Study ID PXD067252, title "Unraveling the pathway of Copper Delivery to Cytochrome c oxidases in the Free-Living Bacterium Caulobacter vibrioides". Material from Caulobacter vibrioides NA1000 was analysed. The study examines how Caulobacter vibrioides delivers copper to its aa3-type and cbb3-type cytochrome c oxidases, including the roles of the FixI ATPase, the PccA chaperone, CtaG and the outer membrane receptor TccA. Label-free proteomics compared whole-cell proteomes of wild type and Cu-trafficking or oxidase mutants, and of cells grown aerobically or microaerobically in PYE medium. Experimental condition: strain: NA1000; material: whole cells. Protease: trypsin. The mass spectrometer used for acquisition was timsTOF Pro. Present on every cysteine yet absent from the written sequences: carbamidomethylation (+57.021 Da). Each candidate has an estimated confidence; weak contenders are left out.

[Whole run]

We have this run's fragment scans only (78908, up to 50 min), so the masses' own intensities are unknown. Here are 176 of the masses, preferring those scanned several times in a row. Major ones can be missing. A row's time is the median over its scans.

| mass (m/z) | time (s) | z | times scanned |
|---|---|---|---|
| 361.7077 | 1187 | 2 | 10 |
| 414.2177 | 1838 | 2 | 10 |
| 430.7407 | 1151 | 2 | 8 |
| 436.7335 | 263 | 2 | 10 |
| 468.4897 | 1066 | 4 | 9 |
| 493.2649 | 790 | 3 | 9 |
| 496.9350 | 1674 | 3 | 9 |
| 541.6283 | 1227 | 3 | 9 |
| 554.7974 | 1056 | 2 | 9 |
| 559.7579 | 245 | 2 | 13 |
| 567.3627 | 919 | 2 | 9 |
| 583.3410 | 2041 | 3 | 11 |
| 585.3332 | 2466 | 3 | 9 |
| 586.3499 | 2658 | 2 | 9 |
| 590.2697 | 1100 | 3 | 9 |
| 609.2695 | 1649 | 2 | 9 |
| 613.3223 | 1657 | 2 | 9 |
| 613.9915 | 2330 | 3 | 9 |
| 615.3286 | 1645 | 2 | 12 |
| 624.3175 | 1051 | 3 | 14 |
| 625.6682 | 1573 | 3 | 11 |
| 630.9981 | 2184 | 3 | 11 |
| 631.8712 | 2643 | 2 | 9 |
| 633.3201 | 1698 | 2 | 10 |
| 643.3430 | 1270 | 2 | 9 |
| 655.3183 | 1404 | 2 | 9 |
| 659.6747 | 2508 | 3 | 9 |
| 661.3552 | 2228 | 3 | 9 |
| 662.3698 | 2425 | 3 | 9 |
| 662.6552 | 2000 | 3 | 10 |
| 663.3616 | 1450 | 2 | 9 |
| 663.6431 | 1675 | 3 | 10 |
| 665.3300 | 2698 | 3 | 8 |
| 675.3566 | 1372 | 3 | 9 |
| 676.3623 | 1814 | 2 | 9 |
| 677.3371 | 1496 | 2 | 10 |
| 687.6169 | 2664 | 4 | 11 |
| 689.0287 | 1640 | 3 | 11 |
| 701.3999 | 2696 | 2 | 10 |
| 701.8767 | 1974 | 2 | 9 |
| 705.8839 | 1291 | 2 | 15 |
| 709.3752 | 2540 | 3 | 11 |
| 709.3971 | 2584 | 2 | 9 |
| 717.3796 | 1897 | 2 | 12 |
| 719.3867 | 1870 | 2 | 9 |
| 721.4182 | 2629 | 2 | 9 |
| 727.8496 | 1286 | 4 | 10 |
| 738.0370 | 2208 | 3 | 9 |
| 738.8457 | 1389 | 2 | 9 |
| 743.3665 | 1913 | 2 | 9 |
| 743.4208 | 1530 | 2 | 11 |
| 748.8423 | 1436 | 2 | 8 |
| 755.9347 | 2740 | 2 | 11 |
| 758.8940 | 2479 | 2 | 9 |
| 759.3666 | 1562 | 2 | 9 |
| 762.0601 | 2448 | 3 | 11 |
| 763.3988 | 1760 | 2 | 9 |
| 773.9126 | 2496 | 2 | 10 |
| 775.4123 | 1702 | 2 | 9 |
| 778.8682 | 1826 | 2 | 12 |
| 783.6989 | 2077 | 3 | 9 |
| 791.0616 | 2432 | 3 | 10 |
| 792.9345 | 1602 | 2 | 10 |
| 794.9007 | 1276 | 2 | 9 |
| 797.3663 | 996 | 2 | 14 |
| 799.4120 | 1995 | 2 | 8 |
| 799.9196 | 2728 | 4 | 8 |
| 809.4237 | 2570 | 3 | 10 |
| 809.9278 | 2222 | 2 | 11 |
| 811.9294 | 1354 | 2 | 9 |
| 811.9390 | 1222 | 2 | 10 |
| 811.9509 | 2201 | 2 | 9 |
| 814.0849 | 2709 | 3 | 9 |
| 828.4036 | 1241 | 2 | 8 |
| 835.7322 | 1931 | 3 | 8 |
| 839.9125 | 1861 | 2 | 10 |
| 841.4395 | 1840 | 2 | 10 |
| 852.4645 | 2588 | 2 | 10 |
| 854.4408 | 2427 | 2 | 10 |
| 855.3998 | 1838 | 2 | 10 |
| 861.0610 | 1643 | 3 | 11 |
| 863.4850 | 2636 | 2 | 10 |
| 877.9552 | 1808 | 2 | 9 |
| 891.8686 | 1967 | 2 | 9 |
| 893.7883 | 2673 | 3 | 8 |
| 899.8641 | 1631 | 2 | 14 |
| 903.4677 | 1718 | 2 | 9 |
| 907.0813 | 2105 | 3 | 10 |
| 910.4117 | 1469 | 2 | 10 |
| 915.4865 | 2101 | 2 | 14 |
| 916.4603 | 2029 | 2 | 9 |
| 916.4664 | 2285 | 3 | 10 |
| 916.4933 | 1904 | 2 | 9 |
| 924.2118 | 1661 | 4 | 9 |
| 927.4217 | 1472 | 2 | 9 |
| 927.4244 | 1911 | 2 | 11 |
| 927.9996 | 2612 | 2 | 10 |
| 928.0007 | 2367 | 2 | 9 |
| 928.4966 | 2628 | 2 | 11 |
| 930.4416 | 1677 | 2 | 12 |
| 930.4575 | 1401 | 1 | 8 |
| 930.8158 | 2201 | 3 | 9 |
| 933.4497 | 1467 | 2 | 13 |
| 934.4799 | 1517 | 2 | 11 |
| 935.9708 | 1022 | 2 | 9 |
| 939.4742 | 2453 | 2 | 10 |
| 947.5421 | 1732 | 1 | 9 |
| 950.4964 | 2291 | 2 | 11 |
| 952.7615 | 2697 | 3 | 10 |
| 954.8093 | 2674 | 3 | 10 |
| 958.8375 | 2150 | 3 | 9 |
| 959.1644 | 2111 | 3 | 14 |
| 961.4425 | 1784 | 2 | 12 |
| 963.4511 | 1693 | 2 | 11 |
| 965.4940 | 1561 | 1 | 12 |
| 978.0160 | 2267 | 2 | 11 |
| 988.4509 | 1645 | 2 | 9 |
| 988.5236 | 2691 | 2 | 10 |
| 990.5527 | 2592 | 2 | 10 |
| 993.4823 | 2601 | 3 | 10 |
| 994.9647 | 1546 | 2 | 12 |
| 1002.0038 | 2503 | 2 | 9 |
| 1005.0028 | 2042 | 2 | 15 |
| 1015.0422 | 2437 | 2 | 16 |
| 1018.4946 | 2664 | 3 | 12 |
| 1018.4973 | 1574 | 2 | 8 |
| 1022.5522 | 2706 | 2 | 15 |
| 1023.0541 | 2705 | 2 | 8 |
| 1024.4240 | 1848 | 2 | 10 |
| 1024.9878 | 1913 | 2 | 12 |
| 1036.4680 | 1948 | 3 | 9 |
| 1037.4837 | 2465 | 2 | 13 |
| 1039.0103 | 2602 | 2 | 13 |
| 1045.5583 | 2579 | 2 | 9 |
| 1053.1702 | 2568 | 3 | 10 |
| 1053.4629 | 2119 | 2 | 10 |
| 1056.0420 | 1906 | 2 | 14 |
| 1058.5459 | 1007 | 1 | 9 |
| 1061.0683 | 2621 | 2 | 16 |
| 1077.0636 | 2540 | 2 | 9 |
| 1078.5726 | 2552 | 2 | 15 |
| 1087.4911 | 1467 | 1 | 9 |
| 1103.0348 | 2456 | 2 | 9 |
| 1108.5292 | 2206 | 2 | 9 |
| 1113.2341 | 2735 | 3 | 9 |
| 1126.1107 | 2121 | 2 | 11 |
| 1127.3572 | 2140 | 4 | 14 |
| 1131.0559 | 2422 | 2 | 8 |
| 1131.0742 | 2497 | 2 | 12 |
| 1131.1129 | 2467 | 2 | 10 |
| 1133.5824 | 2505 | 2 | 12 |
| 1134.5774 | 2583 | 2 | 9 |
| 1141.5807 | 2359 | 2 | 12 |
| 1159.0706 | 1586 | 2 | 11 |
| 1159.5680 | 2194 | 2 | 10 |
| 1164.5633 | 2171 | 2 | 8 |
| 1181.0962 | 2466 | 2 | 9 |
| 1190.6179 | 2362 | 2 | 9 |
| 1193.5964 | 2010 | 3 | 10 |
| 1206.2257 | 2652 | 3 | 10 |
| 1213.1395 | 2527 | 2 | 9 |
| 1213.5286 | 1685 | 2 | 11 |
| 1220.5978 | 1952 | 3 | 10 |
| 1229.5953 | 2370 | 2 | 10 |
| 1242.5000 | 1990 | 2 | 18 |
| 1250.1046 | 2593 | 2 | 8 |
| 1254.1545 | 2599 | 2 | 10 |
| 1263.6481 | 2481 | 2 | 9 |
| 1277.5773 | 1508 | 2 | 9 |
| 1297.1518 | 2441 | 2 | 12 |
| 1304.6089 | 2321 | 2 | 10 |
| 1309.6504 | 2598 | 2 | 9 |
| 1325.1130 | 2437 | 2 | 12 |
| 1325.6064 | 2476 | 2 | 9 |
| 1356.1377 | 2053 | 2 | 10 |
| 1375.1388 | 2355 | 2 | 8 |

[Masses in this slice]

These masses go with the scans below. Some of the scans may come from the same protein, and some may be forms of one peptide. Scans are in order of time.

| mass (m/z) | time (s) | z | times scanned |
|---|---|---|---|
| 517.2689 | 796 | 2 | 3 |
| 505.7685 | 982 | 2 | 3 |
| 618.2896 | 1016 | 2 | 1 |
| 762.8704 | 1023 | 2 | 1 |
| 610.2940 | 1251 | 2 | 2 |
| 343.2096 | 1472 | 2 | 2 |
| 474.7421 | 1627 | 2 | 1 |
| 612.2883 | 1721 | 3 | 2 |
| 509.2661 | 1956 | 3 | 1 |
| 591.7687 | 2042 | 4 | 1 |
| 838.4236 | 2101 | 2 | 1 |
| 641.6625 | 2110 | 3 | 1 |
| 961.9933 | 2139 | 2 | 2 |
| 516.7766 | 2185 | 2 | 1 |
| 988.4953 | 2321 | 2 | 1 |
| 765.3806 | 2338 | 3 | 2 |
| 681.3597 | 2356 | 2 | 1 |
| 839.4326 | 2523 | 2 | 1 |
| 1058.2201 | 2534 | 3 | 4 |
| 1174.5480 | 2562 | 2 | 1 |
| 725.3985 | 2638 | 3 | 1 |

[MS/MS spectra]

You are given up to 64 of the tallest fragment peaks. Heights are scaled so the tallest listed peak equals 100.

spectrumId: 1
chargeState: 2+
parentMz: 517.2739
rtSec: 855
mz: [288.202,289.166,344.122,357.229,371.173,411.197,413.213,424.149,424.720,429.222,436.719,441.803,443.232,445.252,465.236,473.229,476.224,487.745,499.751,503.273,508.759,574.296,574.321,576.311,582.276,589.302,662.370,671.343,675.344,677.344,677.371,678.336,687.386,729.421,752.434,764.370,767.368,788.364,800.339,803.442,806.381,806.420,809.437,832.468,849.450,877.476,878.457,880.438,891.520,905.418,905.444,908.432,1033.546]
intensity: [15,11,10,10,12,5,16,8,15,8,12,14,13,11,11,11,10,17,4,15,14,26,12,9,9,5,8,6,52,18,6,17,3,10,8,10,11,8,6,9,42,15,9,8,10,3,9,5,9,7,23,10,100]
Leading candidate: KVMTEVGNR
Match confidence: 99%
Runners-up: none close
Assignments:
p: 1033.546
y6: 675.344
y7: 806.381
y5: 574.296
y8: 905.444
p-NH3^2: 508.759
b4-NH3: 443.232
y2: 289.166
y4: 445.252
y7-H2O: 788.364
b6-NH3: 671.343
b5: 589.302

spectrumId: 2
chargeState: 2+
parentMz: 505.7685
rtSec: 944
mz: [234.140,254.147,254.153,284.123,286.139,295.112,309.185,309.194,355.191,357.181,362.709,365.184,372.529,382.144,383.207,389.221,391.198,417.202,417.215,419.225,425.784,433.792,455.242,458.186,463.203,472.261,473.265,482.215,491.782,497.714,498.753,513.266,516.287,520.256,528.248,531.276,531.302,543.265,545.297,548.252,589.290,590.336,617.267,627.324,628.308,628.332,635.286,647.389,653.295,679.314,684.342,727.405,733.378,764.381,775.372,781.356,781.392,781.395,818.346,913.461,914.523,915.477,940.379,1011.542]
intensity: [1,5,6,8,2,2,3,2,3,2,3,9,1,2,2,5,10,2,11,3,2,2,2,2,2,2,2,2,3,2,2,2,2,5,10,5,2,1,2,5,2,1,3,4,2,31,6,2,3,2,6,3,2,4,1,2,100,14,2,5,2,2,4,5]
Leading candidate: TKPGVYMSK
Match confidence: 99%
Runners-up: none close
Assignments:
y7: 781.392
int PGVY: 417.215
y4: 528.248
y7^2: 391.198
y3: 365.184
int PGVYMS: 635.286
y6: 684.342
int PGVYM: 548.252
y5: 627.324
int YM: 295.112
b3-H2O: 309.194
int YMS: 382.144
y8^2: 455.242

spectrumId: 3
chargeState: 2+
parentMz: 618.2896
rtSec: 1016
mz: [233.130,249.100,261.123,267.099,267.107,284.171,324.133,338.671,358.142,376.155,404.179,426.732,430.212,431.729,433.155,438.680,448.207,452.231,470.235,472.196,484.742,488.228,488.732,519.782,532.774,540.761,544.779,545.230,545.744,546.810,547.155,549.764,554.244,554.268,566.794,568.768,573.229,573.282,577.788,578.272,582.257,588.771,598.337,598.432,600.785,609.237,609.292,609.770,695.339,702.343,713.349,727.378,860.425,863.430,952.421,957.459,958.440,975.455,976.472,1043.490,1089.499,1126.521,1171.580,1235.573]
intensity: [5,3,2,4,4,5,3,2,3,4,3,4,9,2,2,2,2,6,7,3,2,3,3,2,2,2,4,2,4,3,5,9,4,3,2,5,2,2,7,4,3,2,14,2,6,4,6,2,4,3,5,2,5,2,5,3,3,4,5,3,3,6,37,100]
Leading candidate: M[+15.9949]LDFDKGEHK
Match confidence: 99%
Runners-up: none close
Assignments:
p: 1235.573
y5: 598.337
y4: 470.235
y4-H2O: 452.231
p-H2O^2: 609.292
y6: 713.349
y7: 860.425
y2: 284.171
b8: 952.421
a2: 233.130
b3: 376.155
y6-H2O: 695.339
y8: 975.455
y9^2: 544.779
y8-NH3: 958.440
y8^2 isotope: 488.732
b3-H2O: 358.142
y8^2: 488.228
y8-H2O: 957.459
b6-CH4SO: 702.343
p-NH3^2: 609.770
b9^2: 545.230
b2: 261.123

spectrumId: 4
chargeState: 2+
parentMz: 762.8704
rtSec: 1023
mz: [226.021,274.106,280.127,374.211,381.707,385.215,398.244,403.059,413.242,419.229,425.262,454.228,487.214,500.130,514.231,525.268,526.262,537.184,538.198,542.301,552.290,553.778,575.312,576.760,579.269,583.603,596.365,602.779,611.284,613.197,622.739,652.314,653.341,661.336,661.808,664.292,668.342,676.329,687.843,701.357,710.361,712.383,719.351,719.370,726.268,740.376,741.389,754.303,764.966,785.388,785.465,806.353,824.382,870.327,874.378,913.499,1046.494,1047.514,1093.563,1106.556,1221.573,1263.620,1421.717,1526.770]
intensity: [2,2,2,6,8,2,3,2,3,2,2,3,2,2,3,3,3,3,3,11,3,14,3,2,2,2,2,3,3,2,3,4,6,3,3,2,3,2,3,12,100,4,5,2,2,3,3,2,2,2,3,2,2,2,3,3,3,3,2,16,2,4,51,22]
Leading candidate: no reliable match

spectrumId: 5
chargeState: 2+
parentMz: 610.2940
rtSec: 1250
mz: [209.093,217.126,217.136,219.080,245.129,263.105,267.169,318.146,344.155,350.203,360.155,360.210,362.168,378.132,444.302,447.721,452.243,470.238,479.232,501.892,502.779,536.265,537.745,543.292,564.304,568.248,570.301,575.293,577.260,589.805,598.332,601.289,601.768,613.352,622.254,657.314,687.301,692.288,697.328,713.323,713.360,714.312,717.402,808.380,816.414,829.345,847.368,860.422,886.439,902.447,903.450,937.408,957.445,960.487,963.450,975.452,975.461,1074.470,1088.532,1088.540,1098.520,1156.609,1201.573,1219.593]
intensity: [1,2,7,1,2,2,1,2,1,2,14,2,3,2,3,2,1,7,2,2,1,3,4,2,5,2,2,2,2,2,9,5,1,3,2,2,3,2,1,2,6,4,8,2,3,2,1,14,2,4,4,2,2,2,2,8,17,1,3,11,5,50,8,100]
Compared with scan 3, this peptide measures about 15.99 Da lighter. Recurring here: that scan's y4, y5, y6, y7 and y8. Shifted by that mass: scan 3's b2 to 245.129, b3 to 360.155.
Leading candidate: MLDFDKGEHK
Match confidence: 99%
Runners-up: none close
Assignments:
y7: 860.422
b3: 360.155
y9: 1088.540
y5: 598.332
y8: 975.452
y4: 470.238
a2: 217.136
y6: 713.360
p-H2O^2: 601.289
y9-NH3^2: 536.265
int DFD: 378.132
b2: 245.129
y8-H2O: 957.445
y8-H2O^2: 479.232
b5: 622.254
p-NH3^2: 601.768

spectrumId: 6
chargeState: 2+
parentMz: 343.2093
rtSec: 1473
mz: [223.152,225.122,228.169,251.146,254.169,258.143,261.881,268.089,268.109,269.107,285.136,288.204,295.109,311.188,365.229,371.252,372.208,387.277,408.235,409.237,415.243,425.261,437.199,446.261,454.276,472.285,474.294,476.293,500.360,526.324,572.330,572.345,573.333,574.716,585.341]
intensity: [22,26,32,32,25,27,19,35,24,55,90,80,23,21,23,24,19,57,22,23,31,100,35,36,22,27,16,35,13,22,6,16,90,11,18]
Leading candidate: no reliable match

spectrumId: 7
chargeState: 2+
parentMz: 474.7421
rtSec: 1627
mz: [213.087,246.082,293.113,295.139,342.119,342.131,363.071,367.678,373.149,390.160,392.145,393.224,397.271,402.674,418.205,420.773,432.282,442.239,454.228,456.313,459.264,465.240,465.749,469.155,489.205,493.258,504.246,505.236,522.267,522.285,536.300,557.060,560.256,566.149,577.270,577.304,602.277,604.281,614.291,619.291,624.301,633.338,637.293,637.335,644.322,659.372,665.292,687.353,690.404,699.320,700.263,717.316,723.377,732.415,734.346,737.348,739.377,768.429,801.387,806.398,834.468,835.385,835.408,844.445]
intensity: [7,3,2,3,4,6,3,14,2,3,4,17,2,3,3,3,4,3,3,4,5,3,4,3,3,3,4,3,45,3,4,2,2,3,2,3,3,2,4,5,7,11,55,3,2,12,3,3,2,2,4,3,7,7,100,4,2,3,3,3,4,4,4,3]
Leading candidate: LTPDEFAR
Match confidence: 99%
Runners-up: none close
Assignments:
y6: 734.346
y5: 637.293
y4: 522.267
y3: 393.224
y6^2: 367.678
int PD: 213.087
int PDE: 342.131
int DEF: 392.145
y6-NH3: 717.316
y7^2: 418.205
y4-NH3: 505.236

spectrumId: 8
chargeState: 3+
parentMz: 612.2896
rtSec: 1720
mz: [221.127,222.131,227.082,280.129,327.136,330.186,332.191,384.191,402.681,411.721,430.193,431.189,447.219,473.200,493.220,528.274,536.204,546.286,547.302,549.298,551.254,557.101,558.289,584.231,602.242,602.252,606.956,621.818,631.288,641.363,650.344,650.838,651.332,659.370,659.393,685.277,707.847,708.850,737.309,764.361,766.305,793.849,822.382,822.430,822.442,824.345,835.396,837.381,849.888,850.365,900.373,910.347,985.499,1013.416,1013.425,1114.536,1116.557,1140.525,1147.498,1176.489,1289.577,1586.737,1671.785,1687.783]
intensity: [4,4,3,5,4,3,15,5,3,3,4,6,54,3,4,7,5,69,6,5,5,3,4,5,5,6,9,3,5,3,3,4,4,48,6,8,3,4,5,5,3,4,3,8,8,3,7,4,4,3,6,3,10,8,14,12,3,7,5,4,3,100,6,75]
Leading candidate: FTGDDGKEYYLVN[+0.9840]GQK
Match confidence: 98%
Runners-up: none close
Assignments:
y14: 1586.737
y15: 1687.783
y5: 546.286
y4: 447.219
y6: 659.370
y3: 332.191
b9: 1013.425
y9: 1114.536
y8: 985.499
y7: 822.430
y15-H2O^2: 835.396
b5: 536.204
y4-NH3: 430.193
int YY: 327.136
b10: 1176.489
a2: 221.127
b11: 1289.577
b8: 850.365
y10^2: 621.818
y12^2: 707.847
y6^2: 330.186
y11^2: 650.344
y7^2: 411.721

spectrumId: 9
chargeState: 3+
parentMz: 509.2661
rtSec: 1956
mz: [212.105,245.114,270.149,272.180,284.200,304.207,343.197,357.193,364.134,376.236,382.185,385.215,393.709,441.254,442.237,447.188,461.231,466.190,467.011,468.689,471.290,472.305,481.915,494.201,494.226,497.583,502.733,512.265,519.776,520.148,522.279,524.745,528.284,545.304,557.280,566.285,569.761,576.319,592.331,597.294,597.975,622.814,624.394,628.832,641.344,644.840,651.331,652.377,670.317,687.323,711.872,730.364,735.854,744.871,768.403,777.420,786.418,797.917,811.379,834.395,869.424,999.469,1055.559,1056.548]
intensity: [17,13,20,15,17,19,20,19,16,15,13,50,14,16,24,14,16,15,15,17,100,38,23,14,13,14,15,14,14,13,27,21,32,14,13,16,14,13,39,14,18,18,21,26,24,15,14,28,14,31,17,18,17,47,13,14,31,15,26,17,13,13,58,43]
Leading candidate: NMPKPATEWPNLK
Match confidence: 90%
Runners-up: none close
Assignments:
y4: 471.290
y9: 1055.559
y10^2: 592.331
y9^2: 528.284
y6: 786.418
int PAT: 270.149
y6^2: 393.709
b8: 869.424
y6-H2O: 768.403

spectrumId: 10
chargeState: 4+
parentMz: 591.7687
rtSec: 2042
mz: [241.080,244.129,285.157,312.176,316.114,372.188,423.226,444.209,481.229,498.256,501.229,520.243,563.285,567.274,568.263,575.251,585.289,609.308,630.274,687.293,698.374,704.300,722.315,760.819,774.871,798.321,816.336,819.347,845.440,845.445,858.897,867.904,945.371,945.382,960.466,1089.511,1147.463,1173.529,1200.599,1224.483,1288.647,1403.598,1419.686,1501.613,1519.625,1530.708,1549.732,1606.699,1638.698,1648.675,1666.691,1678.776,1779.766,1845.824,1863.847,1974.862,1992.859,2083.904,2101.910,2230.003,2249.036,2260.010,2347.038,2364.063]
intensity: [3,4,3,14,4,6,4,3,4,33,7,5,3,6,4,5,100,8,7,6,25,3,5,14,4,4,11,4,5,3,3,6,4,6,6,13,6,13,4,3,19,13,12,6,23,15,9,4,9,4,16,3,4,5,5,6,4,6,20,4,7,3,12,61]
Leading candidate: DKQEEGEEMAKEDFLSWHR
Match confidence: 99%
Runners-up: none close
Assignments:
y4: 585.289
p: 2364.063
y3: 498.256
y5: 698.374
b13: 1519.625
y10: 1288.647
b14: 1666.691
y12-H2O: 1530.708
y2: 312.176
y8: 1089.511
y11: 1419.686
b7: 816.336
a14: 1638.698
y9^2: 609.308
b4: 501.229
b5: 630.274
y18: 2249.036
b6: 687.293
b10: 1147.463
b8: 945.382
b13-H2O: 1501.613
y4-H2O: 567.274
b3: 372.188
y14^2: 867.904
y16-H2O: 1974.862
y7: 960.466
y6: 845.440
y15: 1863.847
int KEDF: 520.243
y15-H2O: 1845.824
y16: 1992.859
y12^2: 774.871
y6^2: 423.226
b7-H2O: 798.321
b2: 244.129
y4-NH3: 568.263
b14-H2O: 1648.675
y3-NH3: 481.229
int EEG: 316.114
b15: 1779.766
y14-H2O^2: 858.897
int AKED: 444.209

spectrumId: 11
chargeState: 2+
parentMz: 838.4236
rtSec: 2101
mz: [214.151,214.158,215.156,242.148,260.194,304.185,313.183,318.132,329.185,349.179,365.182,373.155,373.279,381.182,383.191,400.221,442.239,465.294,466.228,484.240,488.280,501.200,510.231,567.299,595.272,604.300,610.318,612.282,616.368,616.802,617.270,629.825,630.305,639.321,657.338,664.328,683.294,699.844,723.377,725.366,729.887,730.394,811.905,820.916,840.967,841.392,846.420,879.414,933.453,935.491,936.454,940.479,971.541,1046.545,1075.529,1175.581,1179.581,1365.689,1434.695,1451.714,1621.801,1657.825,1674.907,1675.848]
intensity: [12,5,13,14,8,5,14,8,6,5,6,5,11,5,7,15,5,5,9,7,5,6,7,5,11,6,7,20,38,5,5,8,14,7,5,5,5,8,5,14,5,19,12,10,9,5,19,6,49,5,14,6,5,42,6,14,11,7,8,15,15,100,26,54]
Leading candidate: QIASTELSDDGDALIK
Match confidence: 99%
Runners-up: none close
Assignments:
y9: 933.453
y10: 1046.545
y6: 616.368
y8: 846.420
b4: 400.221
b6: 630.305
y11: 1175.581
b3: 313.183
b2: 242.148
y3: 373.279
int STE: 318.132
y14: 1434.695
y2: 260.194
b4-NH3: 383.191
b5-NH3: 484.240
a2: 214.158

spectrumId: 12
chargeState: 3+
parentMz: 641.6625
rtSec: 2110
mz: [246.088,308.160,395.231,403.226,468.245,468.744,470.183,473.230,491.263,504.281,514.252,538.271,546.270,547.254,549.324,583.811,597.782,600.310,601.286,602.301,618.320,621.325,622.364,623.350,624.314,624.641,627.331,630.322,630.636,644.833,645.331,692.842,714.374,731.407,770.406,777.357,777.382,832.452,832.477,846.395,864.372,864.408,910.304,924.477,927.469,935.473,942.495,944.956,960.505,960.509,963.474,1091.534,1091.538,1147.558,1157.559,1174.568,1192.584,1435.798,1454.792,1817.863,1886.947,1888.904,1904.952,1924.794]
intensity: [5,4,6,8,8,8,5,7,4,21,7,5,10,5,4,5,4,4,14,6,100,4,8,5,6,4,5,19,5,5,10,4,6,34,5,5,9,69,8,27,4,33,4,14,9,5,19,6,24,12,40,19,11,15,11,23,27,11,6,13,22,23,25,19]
Leading candidate: MNSHPPLSVQTLNTLDR
Match confidence: 99%
Runners-up: none close
Assignments:
y5: 618.320
y7: 832.452
b9: 963.474
y6: 731.407
b8: 864.408
b11: 1192.584
b8-H2O: 846.395
b11-H2O: 1174.568
y4: 504.281
y8-H2O: 942.495
b10: 1091.534
y5-NH3: 601.286
y8: 960.509
y13-H2O: 1435.798
b10^2: 546.270
b7: 777.382
y3: 403.226
b9-H2O^2: 473.230
int PPLS: 395.231
y6-NH3: 714.374
b2: 246.088
b12-NH3^2: 644.833
b4: 470.183
y5-H2O: 600.310

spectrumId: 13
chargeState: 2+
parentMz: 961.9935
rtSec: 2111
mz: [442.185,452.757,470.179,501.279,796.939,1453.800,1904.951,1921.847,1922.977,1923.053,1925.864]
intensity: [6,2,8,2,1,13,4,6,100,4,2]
Leading candidate: MNSHPPLSVQTLNTLDR
Match confidence: 60%
Runners-up: none close
Assignments:
p: 1922.977
y13: 1453.800
b4: 470.179
a4: 442.185

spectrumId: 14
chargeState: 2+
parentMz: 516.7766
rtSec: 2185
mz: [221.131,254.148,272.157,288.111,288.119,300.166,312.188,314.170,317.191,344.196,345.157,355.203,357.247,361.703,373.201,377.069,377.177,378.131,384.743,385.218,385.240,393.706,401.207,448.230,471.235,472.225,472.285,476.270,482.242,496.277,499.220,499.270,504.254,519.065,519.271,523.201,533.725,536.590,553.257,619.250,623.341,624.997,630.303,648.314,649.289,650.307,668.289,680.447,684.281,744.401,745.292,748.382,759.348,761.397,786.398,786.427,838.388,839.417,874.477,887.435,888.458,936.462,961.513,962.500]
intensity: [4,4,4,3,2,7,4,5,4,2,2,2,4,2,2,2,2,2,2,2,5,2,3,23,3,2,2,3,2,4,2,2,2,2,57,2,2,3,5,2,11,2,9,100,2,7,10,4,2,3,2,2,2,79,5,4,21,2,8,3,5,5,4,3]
Leading candidate: ASILEAMAAR
Match confidence: 99%
Runners-up: none close
Assignments:
y6: 648.314
y7: 761.397
y5: 519.271
y4: 448.230
y6-H2O: 630.303
y8: 874.477
y3-NH3: 300.166
b4: 385.240
int LEA: 314.170
b3-H2O: 254.148
a4: 357.247
b3: 272.157
b5-H2O: 496.277
y3: 317.191
y9: 961.513
int AMAA: 345.157

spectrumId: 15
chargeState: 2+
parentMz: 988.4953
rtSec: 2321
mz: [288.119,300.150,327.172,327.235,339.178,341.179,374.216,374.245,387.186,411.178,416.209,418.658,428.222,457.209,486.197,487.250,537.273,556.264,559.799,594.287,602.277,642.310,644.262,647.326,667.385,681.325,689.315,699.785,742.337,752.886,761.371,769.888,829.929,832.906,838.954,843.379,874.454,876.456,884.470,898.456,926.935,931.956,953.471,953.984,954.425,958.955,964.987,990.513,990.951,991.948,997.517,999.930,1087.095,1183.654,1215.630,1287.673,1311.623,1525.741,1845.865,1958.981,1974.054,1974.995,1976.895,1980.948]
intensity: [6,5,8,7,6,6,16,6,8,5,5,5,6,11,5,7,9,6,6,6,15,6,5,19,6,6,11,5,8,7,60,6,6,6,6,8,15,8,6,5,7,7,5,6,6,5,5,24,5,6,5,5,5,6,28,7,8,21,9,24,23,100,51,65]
Leading candidate: DAISSQSATQILNLCAQR
Match confidence: 90%
Runners-up: none close
Assignments:
y6: 761.371
b12: 1215.630
y5: 647.326
y3: 374.216
y7: 874.454
b6: 602.277
b7: 689.315
b9-H2O: 843.379
b4: 387.186
b8-H2O: 742.337
y11: 1287.673
y15-H2O^2: 829.929
b3: 300.150

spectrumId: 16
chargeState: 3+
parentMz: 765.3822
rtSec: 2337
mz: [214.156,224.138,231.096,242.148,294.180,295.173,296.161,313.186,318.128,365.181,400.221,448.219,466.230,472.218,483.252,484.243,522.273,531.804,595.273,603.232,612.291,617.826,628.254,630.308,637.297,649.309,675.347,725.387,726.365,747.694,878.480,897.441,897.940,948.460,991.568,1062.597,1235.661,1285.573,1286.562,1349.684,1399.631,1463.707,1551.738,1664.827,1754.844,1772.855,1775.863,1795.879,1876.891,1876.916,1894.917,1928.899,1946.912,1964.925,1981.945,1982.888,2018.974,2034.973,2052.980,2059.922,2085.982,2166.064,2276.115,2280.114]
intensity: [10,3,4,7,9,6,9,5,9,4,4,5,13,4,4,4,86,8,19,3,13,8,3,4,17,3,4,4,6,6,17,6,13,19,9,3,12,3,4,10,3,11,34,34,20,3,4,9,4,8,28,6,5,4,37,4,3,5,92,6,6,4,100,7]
Relative to scan 11, the neutral mass is about 618.29 Da heavier. Shared peaks include that scan's b2, b3, b4 and b6. Moved by the same mass: scan 11's y2 to 878.480 (y7 here), y3 to 991.568 (y8 here), y9 to 1551.738 (y14 here), y10 to 1664.827 (y15 here), y14 to 2052.980 (y19 here).
Leading candidate: QIASTELSDDGDALIKDPMFK
Match confidence: 99%
Runners-up: none close
Assignments:
y19: 2052.980
y4: 522.273
y18: 1981.945
y14: 1551.738
y15: 1664.827
y17: 1894.917
b17-H2O: 1754.844
y7: 878.480
y5: 637.297
b6-H2O: 612.291
y16^2 isotope: 897.940
y12: 1349.684
a2: 214.156
y2: 294.180
int STE: 318.128
y8: 991.568
b3-NH3: 296.161
y11^2: 617.826
y9^2: 531.804
b2: 242.148
y16^2: 897.441
b3-H2O: 295.173
b7-NH3: 726.365
y19-H2O: 2034.973
b3: 313.186
b5-NH3: 484.243
y18-NH3: 1964.925
b6: 630.308
b5-H2O: 483.252
y16-H2O: 1775.863
y20: 2166.064
y12^2: 675.347
int TE: 231.096
b13-NH3: 1286.562
y17-H2O: 1876.891
b4: 400.221
b7-H2O: 725.387
b2-H2O: 224.138
b17: 1772.855
y9: 1062.597
b13-H2O: 1285.573
b14-NH3: 1399.631

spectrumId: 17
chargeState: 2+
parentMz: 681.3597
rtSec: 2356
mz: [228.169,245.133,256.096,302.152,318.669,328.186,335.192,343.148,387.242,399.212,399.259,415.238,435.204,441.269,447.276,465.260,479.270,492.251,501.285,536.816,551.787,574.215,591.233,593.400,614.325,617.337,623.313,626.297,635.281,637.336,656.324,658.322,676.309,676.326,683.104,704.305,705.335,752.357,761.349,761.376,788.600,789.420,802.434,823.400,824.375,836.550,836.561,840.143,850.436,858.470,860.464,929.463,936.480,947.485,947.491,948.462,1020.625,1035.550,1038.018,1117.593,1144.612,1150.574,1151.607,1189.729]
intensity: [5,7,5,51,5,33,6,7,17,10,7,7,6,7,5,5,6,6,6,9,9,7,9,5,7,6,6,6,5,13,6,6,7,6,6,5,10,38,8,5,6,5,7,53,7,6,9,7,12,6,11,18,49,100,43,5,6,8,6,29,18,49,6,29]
Leading candidate: LMGLPDSYQLPK
Match confidence: 90%
Runners-up: none close
Assignments:
y8: 947.485
b3: 302.152
y10: 1117.593
y8-H2O: 929.463
a4: 387.242
y7: 850.436
b2: 245.133
b4: 415.238
Further peaks fit a co-eluting peptide: VLDVLADEGYIR, charge 2, m/z 681.87; its peaks: b3 328.186, y5 637.336, y6 752.357, y7 823.400, y8 936.480, y9 1035.550, y10 1150.574

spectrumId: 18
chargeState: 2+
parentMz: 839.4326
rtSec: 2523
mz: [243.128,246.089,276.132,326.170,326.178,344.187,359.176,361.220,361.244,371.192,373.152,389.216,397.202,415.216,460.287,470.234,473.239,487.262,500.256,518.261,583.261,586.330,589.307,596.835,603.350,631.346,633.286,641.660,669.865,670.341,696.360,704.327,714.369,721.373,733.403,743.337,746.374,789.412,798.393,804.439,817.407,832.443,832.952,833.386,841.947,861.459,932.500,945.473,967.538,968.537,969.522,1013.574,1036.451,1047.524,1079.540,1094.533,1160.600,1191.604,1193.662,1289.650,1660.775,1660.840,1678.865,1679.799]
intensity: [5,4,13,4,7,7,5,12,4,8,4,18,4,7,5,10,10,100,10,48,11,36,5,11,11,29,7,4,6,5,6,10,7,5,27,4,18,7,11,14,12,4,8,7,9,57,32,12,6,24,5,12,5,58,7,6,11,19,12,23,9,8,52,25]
Leading candidate: FGALEIDAGAFVPQSR
Match confidence: 99%
Runners-up: none close
Assignments:
y4: 487.262
y10: 1047.524
y8: 861.459
b5: 518.261
y5: 586.330
y9: 932.500
b6: 631.346
y6: 733.403
y12: 1289.650
b12: 1191.604
b7: 746.374
b4: 389.216
y7: 804.439
b3: 276.132
b8: 817.407
b10: 945.473
a6: 603.350
y11: 1160.600
y4-NH3: 470.234
b5-H2O: 500.256
int GALE: 371.192
a8: 789.412

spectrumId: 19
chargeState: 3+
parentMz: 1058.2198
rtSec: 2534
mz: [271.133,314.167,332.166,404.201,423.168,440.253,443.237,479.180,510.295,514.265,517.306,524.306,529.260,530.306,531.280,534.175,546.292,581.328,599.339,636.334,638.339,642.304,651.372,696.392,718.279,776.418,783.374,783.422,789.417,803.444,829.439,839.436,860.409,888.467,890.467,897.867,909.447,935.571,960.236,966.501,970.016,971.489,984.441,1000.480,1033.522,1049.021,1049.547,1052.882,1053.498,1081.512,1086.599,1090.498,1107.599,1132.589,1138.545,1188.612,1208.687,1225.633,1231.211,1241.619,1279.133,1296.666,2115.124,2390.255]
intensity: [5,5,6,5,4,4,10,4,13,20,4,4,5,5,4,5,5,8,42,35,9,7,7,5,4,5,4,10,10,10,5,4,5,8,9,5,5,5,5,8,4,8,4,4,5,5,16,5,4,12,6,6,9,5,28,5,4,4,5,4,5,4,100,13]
Leading candidate: TLLEAAPSPGAVVNTSSIAGVVGN[+0.9840]GSSVPYAASK
Match confidence: 90%
Runners-up: none close
Assignments:
b6: 599.339
y6: 636.334
y12: 1138.545
y26: 2390.255
b5-H2O: 510.295
y11: 1081.512
b8: 783.422
y17^2: 789.417
b12: 1107.599
b6-H2O: 581.328
y10: 966.501
y22^2: 1033.522
b7: 696.392
y28-NH3^2: 1279.133

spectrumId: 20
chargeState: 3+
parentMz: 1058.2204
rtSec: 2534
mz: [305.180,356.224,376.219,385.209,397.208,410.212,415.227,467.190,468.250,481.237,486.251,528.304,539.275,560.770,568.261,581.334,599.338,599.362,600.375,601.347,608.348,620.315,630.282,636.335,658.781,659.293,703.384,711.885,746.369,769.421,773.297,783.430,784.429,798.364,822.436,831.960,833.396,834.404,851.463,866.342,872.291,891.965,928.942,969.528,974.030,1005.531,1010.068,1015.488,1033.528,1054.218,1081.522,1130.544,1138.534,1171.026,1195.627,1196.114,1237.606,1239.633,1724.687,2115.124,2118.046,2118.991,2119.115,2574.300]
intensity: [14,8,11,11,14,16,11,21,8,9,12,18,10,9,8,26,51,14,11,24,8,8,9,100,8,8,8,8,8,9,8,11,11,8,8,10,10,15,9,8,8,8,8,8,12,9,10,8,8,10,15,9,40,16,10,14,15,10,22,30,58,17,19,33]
Same precursor as scan 19 and at about the same time. Recurring here: scan 19's b6, b8, y6, y11, y12 and y22^2.
Leading candidate: TLLEAAPSPGAVVNTSSIAGVVGN[+0.9840]GSSVPYAASK
Match confidence: 85%
Runners-up: none close
Assignments:
y6: 636.335
b6: 599.338
y12: 1138.534
y28: 2574.300
b6-H2O: 581.334
b5: 528.304
y13: 1237.606
y11: 1081.522
y3: 305.180
y4: 376.219
int LEAA: 385.209
b8: 783.430
y26^2: 1195.627
y5: 539.275
y12-H2O^2: 560.770
y22^2: 1033.528
y8: 822.436

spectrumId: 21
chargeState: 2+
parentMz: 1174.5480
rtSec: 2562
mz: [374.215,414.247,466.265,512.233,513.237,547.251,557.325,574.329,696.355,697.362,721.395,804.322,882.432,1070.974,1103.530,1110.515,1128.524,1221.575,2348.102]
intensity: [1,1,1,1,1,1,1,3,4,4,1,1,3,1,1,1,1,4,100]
Leading candidate: LPDADLAWASSPCQDFSLAGAR
Match confidence: 90%
Runners-up: none close
Assignments:
p: 2348.102
y11: 1221.575
b7: 696.355
y6: 574.329
b8: 882.432
y7: 721.395
b5: 512.233
y4: 374.215

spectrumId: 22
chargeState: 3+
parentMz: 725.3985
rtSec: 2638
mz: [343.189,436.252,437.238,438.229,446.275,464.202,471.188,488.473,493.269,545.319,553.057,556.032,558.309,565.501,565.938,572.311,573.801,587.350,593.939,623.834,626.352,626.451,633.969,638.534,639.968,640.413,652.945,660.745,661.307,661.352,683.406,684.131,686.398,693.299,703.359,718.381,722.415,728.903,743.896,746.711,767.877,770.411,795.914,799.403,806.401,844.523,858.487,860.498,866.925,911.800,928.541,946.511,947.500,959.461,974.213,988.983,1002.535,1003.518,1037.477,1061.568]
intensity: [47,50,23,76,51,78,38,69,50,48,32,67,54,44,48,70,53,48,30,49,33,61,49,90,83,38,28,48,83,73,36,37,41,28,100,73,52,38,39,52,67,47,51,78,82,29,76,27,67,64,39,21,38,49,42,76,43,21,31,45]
Leading candidate: KSDQLFSPVLLDIGGSAGTIR
Match confidence: 90%
Runners-up: none close
Assignments:
b7: 806.401
y17^2: 858.487
y7: 661.352
y8: 718.381
b5: 572.311
b10^2: 558.309
y4: 446.275
b9: 1002.535
b13^2: 728.903
y10: 946.511

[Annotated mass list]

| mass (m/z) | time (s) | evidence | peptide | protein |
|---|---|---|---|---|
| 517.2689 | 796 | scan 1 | KVMTEVGNR | TonB-dependent outer membrane receptor (A0A0H3C771) |
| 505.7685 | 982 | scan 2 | TKPGVYMSK | AmpG protein (A0A0H3C4J9) |
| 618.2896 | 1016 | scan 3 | M[+15.9949]LDFDKGEHK | Glutathione S-transferase (A0A0H3C8D0) |
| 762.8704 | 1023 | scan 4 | no label | - |
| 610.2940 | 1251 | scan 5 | MLDFDKGEHK | Glutathione S-transferase (A0A0H3C8D0) |
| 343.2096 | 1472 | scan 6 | no label | - |
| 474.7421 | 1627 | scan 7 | LTPDEFAR | 2-oxo-4-hydroxy-4-carboxy-5-ureidoimidazoline decarboxylase (A0A0H3CCU1) |
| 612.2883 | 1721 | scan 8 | FTGDDGKEYYLVN[+0.9840]GQK | Acyl-CoA dehydrogenase (A0A0H3C7R5) |
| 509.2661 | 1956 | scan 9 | NMPKPATEWPNLK | Glutathione S-transferase (A0A0H3C8D0) |
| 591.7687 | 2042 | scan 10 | DKQEEGEEMAKEDFLSWHR | Acyl-CoA dehydrogenase (A0A0H3C7R5) |
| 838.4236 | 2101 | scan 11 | QIASTELSDDGDALIK | Acyl-CoA dehydrogenase (A0A0H3C7R5) |
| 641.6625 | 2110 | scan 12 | MNSHPPLSVQTLNTLDR | 2-oxo-4-hydroxy-4-carboxy-5-ureidoimidazoline decarboxylase (A0A0H3CCU1) |
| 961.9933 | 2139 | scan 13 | MNSHPPLSVQTLNTLDR (uncertain) | 2-oxo-4-hydroxy-4-carboxy-5-ureidoimidazoline decarboxylase (A0A0H3CCU1), if the peptide is right |
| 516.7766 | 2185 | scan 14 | ASILEAMAAR | 2-oxo-4-hydroxy-4-carboxy-5-ureidoimidazoline decarboxylase (A0A0H3CCU1) |
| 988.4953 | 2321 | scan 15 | DAISSQSATQILNLCAQR | TonB-dependent outer membrane receptor (A0A0H3C771) |
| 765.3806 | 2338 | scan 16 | QIASTELSDDGDALIKDPMFK | Acyl-CoA dehydrogenase (A0A0H3C7R5) |
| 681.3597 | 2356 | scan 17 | LMGLPDSYQLPK | DNA (cytosine-5-)-methyltransferase (A0A0H3CFS9) |
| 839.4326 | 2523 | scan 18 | FGALEIDAGAFVPQSR | DNA (cytosine-5-)-methyltransferase (A0A0H3CFS9) |
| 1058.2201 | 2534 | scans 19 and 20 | TLLEAAPSPGAVVNTSSIAGVVGN[+0.9840]GSSVPYAASK | D-xylose 1-dehydrogenase (A0A0H3C9W0) |
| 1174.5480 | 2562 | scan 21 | LPDADLAWASSPCQDFSLAGAR | DNA (cytosine-5-)-methyltransferase (A0A0H3CFS9) |
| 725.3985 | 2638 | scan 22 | KSDQLFSPVLLDIGGSAGTIR | TonB-dependent outer membrane receptor (A0A0H3C771) |

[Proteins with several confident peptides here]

- Scans 1, 15 and 22: 3 peptides of TonB-dependent outer membrane receptor (CCNA_01695, A0A0H3C771). These scans cover residues 361-381, 418-426 and 759-776 of its 970 residues.
- Scans 3, 5 and 9: 2 peptides of Glutathione S-transferase (CCNA_01602, A0A0H3C8D0). These scans cover residues 31-40 and 173-185 of its 212 residues.
- Scans 7, 12 and 14: 3 peptides of 2-oxo-4-hydroxy-4-carboxy-5-ureidoimidazoline decarboxylase (CCNA_02689, A0A0H3CCU1). These scans cover residues 1-17, 102-109 and 135-144 of its 174 residues. Scan 13 may belong here too.
- Scans 8, 10, 11 and 16: 4 peptides of Acyl-CoA dehydrogenase (CCNA_01368, A0A0H3C7R5). These scans cover residues 30-48, 147-162 and 268-288 of its 404 residues.
- Scans 17, 18 and 21: 3 peptides of DNA (cytosine-5-)-methyltransferase (CCNA_03741, A0A0H3CFS9). These scans cover residues 67-88, 150-165 and 323-334 of its 374 residues.